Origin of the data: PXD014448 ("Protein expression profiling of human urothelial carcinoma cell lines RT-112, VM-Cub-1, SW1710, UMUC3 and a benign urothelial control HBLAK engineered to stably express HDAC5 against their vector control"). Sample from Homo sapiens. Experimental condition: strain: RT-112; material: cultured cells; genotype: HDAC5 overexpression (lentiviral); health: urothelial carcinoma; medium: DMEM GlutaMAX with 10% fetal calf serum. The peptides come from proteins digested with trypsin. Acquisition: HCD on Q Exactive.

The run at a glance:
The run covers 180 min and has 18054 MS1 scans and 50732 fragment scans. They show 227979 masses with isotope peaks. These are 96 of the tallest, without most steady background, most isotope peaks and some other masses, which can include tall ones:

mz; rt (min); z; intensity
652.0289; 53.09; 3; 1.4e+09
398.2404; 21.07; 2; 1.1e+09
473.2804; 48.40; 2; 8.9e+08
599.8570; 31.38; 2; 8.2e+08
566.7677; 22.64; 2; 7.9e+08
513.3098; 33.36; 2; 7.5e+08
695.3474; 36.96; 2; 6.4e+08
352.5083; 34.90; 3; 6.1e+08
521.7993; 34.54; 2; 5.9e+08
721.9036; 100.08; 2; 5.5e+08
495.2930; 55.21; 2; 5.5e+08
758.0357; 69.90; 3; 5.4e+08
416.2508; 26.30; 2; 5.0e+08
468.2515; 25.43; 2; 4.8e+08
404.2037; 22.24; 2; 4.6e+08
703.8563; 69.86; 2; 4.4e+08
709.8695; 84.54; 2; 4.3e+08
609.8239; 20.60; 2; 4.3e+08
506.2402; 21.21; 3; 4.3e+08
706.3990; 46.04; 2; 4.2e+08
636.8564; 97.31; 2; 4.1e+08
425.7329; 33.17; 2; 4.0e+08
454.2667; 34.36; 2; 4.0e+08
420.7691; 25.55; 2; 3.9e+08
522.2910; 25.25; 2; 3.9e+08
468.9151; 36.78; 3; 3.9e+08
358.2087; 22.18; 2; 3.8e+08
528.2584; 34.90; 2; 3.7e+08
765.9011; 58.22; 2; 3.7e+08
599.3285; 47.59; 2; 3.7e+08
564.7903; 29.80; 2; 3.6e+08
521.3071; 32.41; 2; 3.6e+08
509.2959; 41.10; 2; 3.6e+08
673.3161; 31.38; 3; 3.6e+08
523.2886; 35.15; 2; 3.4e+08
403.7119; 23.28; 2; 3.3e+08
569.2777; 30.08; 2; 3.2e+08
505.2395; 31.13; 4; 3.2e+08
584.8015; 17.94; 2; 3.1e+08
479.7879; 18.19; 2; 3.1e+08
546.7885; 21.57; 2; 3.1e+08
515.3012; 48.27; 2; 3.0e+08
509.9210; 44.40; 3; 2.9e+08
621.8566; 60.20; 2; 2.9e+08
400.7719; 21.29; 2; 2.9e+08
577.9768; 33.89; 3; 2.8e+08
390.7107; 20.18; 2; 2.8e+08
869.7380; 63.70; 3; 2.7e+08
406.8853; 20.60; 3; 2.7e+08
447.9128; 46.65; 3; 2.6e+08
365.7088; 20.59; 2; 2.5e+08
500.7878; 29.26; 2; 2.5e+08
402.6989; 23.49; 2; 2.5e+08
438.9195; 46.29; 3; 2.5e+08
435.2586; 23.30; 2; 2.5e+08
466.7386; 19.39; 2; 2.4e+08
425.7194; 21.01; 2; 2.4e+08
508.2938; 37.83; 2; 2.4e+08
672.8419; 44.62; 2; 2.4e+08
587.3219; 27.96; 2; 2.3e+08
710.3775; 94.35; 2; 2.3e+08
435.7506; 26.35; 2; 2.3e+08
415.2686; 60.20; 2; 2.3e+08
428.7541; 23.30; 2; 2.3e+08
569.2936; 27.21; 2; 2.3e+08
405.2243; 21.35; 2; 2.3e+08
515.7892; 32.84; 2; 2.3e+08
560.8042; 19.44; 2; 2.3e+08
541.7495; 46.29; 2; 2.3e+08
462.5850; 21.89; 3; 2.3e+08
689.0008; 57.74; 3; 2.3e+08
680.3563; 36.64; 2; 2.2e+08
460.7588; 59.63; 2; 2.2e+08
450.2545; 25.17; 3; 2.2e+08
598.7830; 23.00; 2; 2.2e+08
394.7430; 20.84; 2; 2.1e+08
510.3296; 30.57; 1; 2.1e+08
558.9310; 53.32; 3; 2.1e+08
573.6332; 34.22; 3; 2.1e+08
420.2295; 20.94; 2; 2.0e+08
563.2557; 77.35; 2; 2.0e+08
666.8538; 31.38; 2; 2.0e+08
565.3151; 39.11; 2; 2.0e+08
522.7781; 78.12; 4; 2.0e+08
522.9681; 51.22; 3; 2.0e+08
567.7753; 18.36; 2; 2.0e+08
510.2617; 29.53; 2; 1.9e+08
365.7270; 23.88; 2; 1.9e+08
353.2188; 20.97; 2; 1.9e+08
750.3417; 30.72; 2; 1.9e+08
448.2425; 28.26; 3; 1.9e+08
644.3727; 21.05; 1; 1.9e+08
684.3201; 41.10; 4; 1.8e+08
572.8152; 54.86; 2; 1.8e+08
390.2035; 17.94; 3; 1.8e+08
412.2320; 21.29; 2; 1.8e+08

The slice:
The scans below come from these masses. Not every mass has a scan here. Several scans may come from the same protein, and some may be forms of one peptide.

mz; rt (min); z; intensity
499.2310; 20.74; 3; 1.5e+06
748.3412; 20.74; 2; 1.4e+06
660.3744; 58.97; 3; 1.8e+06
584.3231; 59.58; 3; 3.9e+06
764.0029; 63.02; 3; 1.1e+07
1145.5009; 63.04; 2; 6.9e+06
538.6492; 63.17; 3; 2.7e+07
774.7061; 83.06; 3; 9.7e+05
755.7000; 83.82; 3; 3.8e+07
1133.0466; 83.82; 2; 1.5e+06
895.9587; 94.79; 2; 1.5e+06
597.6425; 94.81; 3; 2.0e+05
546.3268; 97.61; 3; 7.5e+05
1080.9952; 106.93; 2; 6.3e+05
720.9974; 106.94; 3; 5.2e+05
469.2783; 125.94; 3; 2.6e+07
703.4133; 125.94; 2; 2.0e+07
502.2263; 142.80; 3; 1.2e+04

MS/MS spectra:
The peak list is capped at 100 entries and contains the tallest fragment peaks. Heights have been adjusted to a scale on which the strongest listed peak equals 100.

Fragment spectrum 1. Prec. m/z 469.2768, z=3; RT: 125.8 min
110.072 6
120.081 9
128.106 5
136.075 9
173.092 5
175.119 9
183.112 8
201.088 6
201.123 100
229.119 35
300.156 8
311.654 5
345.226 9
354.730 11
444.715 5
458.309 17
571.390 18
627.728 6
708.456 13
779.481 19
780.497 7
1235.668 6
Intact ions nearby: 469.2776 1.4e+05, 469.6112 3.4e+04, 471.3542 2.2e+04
Interpretation: DLVEAVAHILGIR [very high]
Assignments:
ion	m/z
y1 +R	175.119
y3 +GI	345.226
y4 +L	458.309
y5 +I	571.390
y6 +H	708.456
y6++	354.730
b2 +DL	229.119
a2	201.123
int. EA-CO	173.092
int. EA	201.088
int. VEA	300.156
imm(H)	110.072

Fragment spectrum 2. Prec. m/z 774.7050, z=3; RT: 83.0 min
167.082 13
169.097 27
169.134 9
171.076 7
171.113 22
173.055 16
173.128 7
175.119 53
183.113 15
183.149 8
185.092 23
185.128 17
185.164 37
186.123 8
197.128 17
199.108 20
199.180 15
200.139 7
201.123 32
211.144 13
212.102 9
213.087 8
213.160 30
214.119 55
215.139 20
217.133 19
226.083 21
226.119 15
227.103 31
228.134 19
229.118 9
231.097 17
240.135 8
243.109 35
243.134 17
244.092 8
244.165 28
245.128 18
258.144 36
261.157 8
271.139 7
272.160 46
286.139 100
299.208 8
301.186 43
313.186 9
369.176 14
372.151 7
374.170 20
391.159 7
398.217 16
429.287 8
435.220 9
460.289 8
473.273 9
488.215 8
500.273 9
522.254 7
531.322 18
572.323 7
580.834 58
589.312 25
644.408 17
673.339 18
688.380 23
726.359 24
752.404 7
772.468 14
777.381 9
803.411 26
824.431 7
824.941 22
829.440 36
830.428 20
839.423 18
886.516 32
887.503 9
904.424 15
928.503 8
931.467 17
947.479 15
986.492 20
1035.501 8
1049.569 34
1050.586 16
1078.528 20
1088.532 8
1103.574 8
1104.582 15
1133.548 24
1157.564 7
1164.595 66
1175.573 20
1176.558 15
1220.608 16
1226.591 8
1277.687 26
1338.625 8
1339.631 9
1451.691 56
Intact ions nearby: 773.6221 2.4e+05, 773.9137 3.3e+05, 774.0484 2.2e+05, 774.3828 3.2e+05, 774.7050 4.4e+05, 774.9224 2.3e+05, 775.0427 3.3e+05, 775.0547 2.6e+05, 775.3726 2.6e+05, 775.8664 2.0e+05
Interpretation: DGLLENQTPEFFQDVC[Carbamidomethyl]KPK[Carbamidomethyl] [low]; else DGLLENQTPEFFQDVC[Carbamidomethyl]K[Carbamidomethyl]PK [very low]
Assignments, taking the likeliest candidate:
ion	m/z
y2 +PK[Carbamidomethyl]	301.186
y3 +K	429.287
y4 +C[Carbamidomethyl]	589.312
y5 +V	688.380
y6 +D	803.411
y7 +Q	931.467
y8 +F	1078.528
y11 +PEF	1451.691
y11++	726.359
b2 +DG	173.055
b3 +L	286.139
y1-H2O	186.123
b11-H2O	1226.591
a3	258.144
int. ENQ	372.151
int. PEF	374.170
int. FQD	391.159

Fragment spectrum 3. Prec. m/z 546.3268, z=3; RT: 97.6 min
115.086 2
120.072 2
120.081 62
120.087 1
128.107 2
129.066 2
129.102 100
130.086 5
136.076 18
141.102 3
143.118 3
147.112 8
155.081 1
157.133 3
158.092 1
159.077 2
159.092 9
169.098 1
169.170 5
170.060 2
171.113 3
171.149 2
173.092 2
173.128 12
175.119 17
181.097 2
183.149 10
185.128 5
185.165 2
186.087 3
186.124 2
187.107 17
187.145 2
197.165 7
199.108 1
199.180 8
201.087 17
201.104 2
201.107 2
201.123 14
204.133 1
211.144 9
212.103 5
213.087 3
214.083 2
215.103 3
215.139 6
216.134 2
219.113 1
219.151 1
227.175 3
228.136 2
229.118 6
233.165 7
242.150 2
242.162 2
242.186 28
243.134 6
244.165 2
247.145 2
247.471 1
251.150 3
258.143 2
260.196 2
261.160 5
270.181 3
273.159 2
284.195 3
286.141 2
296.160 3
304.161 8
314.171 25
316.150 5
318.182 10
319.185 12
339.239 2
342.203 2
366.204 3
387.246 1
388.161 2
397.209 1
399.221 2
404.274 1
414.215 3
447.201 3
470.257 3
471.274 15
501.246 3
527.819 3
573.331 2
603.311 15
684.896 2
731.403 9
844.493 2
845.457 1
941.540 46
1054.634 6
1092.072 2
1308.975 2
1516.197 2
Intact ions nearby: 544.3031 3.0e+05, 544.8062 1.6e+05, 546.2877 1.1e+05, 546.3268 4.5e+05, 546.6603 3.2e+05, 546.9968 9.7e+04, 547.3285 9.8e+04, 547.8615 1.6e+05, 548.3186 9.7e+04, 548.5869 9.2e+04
Interpretation: [Carbamidomethyl]-VLEALLPLKGLEER [moderate]
Assignments:
ion	m/z
y1 +R	175.119
y2 +E	304.161
y5 +GLE	603.311
y6 +K	731.403
y6++	366.204
y7 +L	844.493
y8 +P	941.540
y8++	471.274
y9 +L	1054.634
y9++	527.819
b2 +[Carbamidomethyl]-VL	270.181
b3 +E	399.221
b4 +A	470.257
y1-NH3	158.092
a1	129.102
a2	242.186
int. LEA-H2O	296.160
int. LEA	314.171
int. PLK	339.239

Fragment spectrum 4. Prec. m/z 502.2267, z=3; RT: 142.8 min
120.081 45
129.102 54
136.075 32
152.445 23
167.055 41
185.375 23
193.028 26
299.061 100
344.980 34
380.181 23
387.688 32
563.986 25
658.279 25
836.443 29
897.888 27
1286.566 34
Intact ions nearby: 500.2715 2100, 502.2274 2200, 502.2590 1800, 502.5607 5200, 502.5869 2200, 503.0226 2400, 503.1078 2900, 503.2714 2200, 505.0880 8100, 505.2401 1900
Interpretation: KDC[Carbamidomethyl]PWPC[Carbamidomethyl]PKC[Carbamidomethyl]R selected as M+1 [low]
Assignments: no ion series assigned

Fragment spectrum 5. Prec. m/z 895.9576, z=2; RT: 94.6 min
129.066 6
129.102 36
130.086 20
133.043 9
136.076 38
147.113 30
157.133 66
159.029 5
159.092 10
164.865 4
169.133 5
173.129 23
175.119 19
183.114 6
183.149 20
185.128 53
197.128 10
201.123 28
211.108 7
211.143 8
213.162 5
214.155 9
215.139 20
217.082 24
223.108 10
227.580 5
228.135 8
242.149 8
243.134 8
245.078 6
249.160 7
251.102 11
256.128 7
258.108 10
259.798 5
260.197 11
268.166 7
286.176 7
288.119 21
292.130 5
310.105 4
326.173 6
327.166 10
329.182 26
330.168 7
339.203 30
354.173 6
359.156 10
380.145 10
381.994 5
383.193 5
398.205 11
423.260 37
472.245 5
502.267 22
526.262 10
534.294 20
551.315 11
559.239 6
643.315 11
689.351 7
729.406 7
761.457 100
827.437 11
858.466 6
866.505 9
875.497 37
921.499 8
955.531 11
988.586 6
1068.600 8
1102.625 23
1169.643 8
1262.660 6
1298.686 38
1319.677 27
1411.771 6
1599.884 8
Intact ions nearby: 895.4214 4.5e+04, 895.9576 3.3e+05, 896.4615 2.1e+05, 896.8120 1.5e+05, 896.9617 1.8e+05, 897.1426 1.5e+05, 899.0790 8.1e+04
Interpretation: ALTDAGC[Carbamidomethyl]NLNPLQYIK [very high]
Assignments:
ion	m/z
y1 +K	147.113
y2 +I	260.197
y3 +Y	423.260
y4 +Q	551.315
y6 +PL	761.457
y7 +N	875.497
y8 +L	988.586
y9 +N	1102.625
y10 +C[Carbamidomethyl]	1262.660
y11 +G	1319.677
b2 +AL	185.128
b3 +T	286.176
b5 +DA	472.245
y1-H2O	129.102
y1-NH3	130.086
y4-NH3	534.294
y7-NH3	858.466
b3-H2O	268.166
b4-H2O	383.193
a2	157.133
int. AG	129.066
int. PL-CO	183.149
int. LT-H2O	197.128
int. PL	211.143
int. LQ-CO	214.155
int. LT	215.139
int. TD	217.082
int. NL	228.135
int. LQ	242.149
int. TDA	288.119
int. QY	292.130
int. LTD	330.168
int. PLQ	339.203
int. PLQY	502.267
imm(C(cam))	133.043
imm(Y)	136.076

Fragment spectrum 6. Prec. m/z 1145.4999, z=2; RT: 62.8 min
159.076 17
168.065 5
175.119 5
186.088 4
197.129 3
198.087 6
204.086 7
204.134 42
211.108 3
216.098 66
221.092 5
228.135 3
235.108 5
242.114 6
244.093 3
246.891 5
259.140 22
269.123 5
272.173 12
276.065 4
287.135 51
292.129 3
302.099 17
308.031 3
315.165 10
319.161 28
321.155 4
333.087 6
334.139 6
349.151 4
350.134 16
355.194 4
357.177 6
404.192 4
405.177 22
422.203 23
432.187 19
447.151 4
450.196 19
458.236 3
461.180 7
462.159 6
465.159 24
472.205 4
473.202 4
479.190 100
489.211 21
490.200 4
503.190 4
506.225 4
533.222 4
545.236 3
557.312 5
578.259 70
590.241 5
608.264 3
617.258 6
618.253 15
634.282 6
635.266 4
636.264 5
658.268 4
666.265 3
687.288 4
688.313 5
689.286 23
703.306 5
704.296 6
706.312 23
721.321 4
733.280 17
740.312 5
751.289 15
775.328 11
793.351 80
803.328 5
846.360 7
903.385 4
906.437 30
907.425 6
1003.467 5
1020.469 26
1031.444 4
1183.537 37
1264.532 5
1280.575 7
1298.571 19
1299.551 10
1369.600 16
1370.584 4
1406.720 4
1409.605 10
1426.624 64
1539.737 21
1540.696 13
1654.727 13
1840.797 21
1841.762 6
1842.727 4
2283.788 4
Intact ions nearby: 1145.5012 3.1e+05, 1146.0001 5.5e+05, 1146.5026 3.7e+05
Interpretation: TGGAYGEDLGADYNLSQVC[Carbamidomethyl]DGK [very high]
Assignments:
ion	m/z
y2 +GK	204.134
y3 +D	319.161
y4 +C[Carbamidomethyl]	479.190
y5 +V	578.259
y6 +Q	706.312
y7 +S	793.351
y8 +L	906.437
y9 +N	1020.469
y10 +Y	1183.537
y11 +D	1298.571
y12 +A	1369.600
y13 +G	1426.624
y15 +DL	1654.727
y17 +GE	1840.797
b2 +TG	159.076
b3 +G	216.098
b4 +A	287.135
b5 +Y	450.196
b7 +GE	636.264
b8 +D	751.289
y4-H2O	461.180
y4-NH3	462.159
y6-H2O	688.313
y6-NH3	689.286
y7-H2O	775.328
y13-NH3	1409.605
b3-H2O	198.087
b4-H2O	269.123
b5-H2O	432.187
b6-H2O	489.211
b7-H2O	618.253
b8-H2O	733.280
b9-H2O	846.360
b10-H2O	903.385
a4	259.140
a5	422.203
a7	608.264
int. GGA	186.088
int. YG	221.092
int. NL	228.135
int. AY	235.108
int. GAD	244.093
int. C[Carbamidomethyl]D	276.065
int. GAY	292.129
int. GED	302.099
int. NLS	315.165
int. C[Carbamidomethyl]DG	333.087
int. GGAY	349.151
int. YGE	350.134
int. DLGA	357.177
int. YGED	465.159
int. QVC[Carbamidomethyl]D	503.190
int. DYNL	506.225

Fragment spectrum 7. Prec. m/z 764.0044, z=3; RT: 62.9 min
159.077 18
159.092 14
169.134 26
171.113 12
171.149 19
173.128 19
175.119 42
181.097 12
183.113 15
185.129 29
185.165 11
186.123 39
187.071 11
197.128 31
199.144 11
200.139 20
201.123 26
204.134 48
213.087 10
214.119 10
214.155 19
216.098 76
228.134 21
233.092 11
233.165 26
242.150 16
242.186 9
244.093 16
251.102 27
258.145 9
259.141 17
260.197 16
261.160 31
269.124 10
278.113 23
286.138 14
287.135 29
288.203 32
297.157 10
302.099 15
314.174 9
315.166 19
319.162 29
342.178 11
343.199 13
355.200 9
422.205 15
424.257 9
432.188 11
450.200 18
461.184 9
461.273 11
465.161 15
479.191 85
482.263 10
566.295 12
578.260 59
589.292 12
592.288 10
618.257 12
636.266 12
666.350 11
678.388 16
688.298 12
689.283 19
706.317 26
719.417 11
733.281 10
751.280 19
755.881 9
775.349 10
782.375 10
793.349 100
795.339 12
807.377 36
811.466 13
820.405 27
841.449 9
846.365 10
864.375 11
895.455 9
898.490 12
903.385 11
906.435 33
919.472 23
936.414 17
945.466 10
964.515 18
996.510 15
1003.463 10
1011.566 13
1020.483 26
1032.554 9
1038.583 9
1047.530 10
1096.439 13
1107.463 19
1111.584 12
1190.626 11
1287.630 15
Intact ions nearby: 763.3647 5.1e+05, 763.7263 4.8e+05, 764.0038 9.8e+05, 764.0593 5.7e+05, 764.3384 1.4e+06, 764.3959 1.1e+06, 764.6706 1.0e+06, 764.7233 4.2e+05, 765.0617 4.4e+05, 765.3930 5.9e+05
Same neutral mass as scan 6, at another charge and at about the same time. Recurring here: scan 6's y2, y3, y4, y5, y6, y7, y8 and y9.
Interpretation: TGGAYGEDLGADYNLSQVC[Carbamidomethyl]DGK [very high]
Assignments:
ion	m/z
y2 +GK	204.134
y3 +D	319.162
y4 +C[Carbamidomethyl]	479.191
y5 +V	578.260
y6 +Q	706.317
y7 +S	793.349
y8 +L	906.435
y9 +N	1020.483
b2 +TG	159.077
b3 +G	216.098
b4 +A	287.135
b5 +Y	450.200
b7 +GE	636.266
b8 +D	751.280
b9 +L	864.375
b12 +GAD	1107.463
y2-H2O	186.123
y4-H2O	461.184
y6-NH3	689.283
y7-H2O	775.349
y9-NH3	1003.463
b4-H2O	269.124
b5-H2O	432.188
b7-H2O	618.257
b8-H2O	733.281
b9-H2O	846.365
b10-H2O	903.385
a4	259.141
a5	422.205
int. LGA	242.150
int. GAD	244.093
int. DLG	286.138
int. NLS-H2O	297.157
int. GED	302.099
int. NLS	315.166
int. YGED	465.161

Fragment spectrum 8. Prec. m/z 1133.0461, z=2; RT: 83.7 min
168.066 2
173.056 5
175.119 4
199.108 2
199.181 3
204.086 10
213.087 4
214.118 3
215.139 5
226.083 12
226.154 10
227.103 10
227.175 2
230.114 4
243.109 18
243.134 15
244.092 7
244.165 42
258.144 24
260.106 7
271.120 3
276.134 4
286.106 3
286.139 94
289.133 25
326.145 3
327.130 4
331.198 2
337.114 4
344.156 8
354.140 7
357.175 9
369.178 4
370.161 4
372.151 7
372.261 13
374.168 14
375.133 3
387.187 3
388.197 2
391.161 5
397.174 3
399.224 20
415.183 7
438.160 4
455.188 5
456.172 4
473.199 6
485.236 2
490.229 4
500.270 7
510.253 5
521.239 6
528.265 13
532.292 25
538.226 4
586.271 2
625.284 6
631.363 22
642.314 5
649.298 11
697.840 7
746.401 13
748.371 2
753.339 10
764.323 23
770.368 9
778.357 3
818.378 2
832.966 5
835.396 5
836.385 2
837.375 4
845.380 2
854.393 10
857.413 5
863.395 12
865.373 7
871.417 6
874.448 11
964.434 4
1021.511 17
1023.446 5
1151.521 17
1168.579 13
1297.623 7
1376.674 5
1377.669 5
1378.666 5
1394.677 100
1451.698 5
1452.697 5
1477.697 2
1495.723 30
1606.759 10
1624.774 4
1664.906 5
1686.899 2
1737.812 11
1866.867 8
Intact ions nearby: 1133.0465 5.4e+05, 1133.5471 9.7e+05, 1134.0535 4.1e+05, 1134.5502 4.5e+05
Interpretation: DGLLENQTPEFFQDVC[Carbamidomethyl]KPK [very high]
Assignments:
ion	m/z
y2 +PK	244.165
y3 +K	372.261
y4 +C[Carbamidomethyl]	532.292
y5 +V	631.363
y7 +QD	874.448
y8 +F	1021.511
y9 +F	1168.579
y10 +E	1297.623
y11 +P	1394.677
y11++	697.840
y12 +T	1495.723
y12++	748.371
y14 +NQ	1737.812
y15 +E	1866.867
b2 +DG	173.056
b3 +L	286.139
b4 +L	399.224
b5 +E	528.265
b6 +N	642.314
b7 +Q	770.368
b8 +T	871.417
y2-H2O	226.154
y7-NH3	857.413
y11-H2O	1376.674
y11-NH3	1377.669
y12-H2O	1477.697
y13-NH3	1606.759
b5-H2O	510.253
b6-NH3	625.284
b7-NH3	753.339
b8-NH3	854.393
a3	258.144
a5	500.270
int. TP	199.108
int. LL-CO	199.181
int. LE-CO	215.139
int. EN-H2O	226.083
int. PE	227.103
int. LL	227.175
int. QT	230.114
int. NQ	243.109
int. LE	243.134
int. EN	244.092
int. VC[Carbamidomethyl]	260.106
int. FQ	276.134
int. C[Carbamidomethyl]K	289.133
int. NQT-H2O	326.145
int. NQT	344.156
int. ENQ-H2O	354.140
int. LEN	357.175
int. ENQ	372.151
int. PEF	374.168
int. DVC[Carbamidomethyl]	375.133
int. FQD	391.161
int. ENQT	473.199
int. LENQ	485.236
int. FQDV	490.229
int. PEFF	521.239
int. PEFFQ	649.298
int. PEFFQD	764.323
y11-NH3 13C	1378.666

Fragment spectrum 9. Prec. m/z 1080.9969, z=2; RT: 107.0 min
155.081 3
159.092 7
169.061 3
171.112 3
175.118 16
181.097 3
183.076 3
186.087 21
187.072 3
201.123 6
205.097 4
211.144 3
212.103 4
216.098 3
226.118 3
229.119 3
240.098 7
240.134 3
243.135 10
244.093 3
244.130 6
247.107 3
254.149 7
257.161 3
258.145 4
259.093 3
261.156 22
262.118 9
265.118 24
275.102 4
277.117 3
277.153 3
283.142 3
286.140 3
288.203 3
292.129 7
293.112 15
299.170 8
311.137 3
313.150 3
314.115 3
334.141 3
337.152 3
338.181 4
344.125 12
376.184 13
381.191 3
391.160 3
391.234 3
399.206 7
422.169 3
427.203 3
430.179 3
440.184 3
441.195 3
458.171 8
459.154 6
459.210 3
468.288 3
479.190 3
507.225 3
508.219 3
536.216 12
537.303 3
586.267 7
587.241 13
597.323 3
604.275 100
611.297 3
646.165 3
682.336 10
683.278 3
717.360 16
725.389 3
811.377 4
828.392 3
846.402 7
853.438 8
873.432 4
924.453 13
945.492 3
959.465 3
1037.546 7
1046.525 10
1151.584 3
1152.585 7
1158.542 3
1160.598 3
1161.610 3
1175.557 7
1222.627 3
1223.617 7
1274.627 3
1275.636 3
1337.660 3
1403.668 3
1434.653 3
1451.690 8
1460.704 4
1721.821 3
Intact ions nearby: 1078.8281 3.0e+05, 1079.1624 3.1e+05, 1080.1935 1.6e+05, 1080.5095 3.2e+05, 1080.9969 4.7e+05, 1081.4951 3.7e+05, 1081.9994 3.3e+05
Interpretation: EYFGGFGEVESIELPMDNK [very high]
Assignments:
ion	m/z
y2 +NK	261.156
y3 +D	376.184
y4 +M	507.225
y5 +P	604.275
y6 +L	717.360
y7 +E	846.402
y9 +SI	1046.525
y10 +E	1175.557
y11 +V	1274.627
y12 +E	1403.668
y13 +G	1460.704
y16 +GGF	1721.821
b2 +EY	293.112
b3 +F	440.184
y2-NH3	244.130
y5-H2O	586.267
y5-NH3	587.241
y7-H2O	828.392
y10-NH3	1158.542
b2-H2O	275.102
b3-H2O	422.169
b4-H2O	479.190
b5-H2O	536.216
b6-H2O	683.278
a2	265.118
int. GE-H2O	169.061
int. GE	187.072
int. SI	201.123
int. FG	205.097
int. LP	211.144
int. EV	229.119
int. IE	243.135
int. FGG	262.118
int. YF-CO	283.142
int. GEV	286.140
int. YF	311.137
int. FGE	334.141
int. PMD	344.125
int. GFGE	391.160
int. PMDN	458.171
int. ESIE	459.210
y11 13C	1275.636

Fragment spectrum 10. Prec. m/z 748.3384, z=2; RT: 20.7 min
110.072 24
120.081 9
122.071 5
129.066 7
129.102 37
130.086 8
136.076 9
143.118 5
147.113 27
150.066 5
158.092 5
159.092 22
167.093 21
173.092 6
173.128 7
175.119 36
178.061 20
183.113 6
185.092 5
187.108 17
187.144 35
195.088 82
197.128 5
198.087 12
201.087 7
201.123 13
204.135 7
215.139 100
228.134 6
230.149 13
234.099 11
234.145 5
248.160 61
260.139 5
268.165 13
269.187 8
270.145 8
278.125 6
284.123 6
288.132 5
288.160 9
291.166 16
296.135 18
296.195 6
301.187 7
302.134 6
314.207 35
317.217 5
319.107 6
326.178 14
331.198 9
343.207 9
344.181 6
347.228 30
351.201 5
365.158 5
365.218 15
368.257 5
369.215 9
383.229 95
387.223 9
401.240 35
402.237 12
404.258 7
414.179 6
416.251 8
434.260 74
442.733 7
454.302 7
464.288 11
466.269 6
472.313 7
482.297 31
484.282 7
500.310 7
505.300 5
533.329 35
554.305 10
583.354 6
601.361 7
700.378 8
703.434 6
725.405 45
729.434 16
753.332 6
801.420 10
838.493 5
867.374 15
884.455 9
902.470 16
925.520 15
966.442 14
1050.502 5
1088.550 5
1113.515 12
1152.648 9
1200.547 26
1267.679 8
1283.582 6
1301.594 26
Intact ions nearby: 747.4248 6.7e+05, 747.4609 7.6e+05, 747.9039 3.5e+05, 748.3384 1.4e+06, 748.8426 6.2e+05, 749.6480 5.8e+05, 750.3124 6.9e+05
Interpretation: GHTSFVNSC[Carbamidomethyl]YPAR [very high]
Assignments:
ion	m/z
y1 +R	175.119
y3 +PA	343.207
y6 +SC[Carbamidomethyl]Y	753.332
y7 +N	867.374
y8 +V	966.442
y9 +F	1113.515
y10 +S	1200.547
y11 +T	1301.594
b2 +GH	195.088
b3 +T	296.135
y1-NH3	158.092
y11-H2O	1283.582
b3-H2O	278.125
b4-H2O	365.158
a2	167.093
imm(H)	110.072
imm(F)	120.081
imm(Y)	136.076

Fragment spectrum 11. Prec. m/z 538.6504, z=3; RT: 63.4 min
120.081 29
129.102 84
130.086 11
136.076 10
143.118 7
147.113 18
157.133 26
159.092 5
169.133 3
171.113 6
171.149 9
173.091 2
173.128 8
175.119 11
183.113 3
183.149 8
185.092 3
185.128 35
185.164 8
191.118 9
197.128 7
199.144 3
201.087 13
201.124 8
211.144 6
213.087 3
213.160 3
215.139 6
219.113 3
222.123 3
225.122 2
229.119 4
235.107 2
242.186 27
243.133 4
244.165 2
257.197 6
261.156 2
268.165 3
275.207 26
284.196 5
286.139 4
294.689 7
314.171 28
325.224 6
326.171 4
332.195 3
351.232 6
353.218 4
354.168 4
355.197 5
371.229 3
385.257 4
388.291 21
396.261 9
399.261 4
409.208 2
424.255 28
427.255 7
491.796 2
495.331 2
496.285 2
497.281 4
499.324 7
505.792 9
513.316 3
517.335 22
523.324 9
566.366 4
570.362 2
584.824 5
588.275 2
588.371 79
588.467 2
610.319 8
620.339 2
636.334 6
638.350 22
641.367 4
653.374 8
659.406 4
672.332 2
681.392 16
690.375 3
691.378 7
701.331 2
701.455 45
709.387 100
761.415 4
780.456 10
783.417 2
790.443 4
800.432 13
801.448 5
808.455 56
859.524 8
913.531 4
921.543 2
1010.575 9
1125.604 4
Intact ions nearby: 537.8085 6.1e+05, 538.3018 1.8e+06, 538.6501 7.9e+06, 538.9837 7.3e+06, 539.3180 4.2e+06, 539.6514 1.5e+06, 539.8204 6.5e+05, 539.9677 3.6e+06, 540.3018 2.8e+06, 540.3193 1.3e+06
Interpretation: not identified

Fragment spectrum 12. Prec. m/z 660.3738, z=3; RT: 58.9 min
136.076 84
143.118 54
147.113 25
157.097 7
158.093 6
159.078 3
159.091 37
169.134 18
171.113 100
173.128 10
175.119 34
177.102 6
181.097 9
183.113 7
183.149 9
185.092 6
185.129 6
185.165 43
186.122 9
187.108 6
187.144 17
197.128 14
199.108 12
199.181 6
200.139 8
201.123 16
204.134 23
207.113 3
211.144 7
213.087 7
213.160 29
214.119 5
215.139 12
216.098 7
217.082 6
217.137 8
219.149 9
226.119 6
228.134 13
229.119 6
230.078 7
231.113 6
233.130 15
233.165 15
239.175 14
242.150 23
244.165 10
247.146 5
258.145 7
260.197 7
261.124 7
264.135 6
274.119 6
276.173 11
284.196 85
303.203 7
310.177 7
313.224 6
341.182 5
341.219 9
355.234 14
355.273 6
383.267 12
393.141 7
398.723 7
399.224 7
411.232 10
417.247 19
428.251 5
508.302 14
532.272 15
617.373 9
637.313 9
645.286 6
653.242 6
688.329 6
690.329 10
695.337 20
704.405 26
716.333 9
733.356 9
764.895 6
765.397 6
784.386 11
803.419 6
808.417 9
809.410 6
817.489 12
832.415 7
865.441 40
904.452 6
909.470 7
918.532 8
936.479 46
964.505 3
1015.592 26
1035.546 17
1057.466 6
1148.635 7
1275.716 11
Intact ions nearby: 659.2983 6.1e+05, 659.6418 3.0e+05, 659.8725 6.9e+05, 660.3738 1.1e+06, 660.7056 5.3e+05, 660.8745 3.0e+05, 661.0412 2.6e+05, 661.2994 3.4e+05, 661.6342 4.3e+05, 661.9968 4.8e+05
Interpretation: FKVDLTPYPTISSINKR [very high]
Assignments:
ion	m/z
y1 +R	175.119
y5	617.373
y7 +IS	817.489
y8 +T	918.532
y9 +P	1015.592
y9++	508.302
b2 +FK	276.173
b6	704.405
b8 +PY	964.505
b11 +PTI	1275.716
y1-NH3	158.093
imm(Y)	136.076
Another precursor seems to contribute: AVLVAGLYDNVGK (2+, m/z 659.87): y1 147.113, b2 171.113, y2 204.134, b3 284.196, y3 303.203, b4 383.267, y4 417.247, y5 532.272, y6 695.337, y7 808.417, y8 865.441, y9 936.479, y10 1035.546, y11 1148.635

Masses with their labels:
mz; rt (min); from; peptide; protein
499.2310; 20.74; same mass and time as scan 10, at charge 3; GHTSFVNSC[Carbamidomethyl]YPAR; SNRNP40
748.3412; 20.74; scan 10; GHTSFVNSC[Carbamidomethyl]YPAR; SNRNP40
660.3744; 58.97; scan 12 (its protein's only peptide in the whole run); FKVDLTPYPTISSINKR; GSTZ1 (rests on one peptide)
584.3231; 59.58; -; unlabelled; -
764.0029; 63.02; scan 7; TGGAYGEDLGADYNLSQVC[Carbamidomethyl]DGK; FASN
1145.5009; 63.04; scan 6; TGGAYGEDLGADYNLSQVC[Carbamidomethyl]DGK; FASN
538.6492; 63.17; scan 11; unlabelled; -
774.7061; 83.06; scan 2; DGLLENQTPEFFQDVC[Carbamidomethyl]KPK[Carbamidomethyl] (uncertain); FASN, if the peptide is right
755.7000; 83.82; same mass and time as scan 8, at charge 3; DGLLENQTPEFFQDVC[Carbamidomethyl]KPK; FASN
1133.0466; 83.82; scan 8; DGLLENQTPEFFQDVC[Carbamidomethyl]KPK; FASN
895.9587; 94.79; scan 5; ALTDAGC[Carbamidomethyl]NLNPLQYIK; SCFD1
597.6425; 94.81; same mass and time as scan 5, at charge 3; ALTDAGC[Carbamidomethyl]NLNPLQYIK; SCFD1
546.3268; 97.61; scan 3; [Carbamidomethyl]-VLEALLPLKGLEER (uncertain); FASN, if the peptide is right
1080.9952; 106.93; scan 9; EYFGGFGEVESIELPMDNK; HNRNPD
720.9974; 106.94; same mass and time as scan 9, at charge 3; EYFGGFGEVESIELPMDNK; HNRNPD
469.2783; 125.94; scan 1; DLVEAVAHILGIR; FASN
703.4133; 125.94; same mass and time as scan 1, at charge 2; DLVEAVAHILGIR; FASN
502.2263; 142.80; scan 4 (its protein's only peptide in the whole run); KDC[Carbamidomethyl]PWPC[Carbamidomethyl]PKC[Carbamidomethyl]R selected as M+1 (only a guess); NFXL1, if the peptide is right (rests on one peptide)

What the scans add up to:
- Scans 1, 6, 7 and 8: 3 peptides of Fatty acid synthase (FASN, P49327). These scans cover residues 1977-1995, 2126-2138 and 2450-2471 of its 2511 residues. Scans 2 and 3 may belong here too.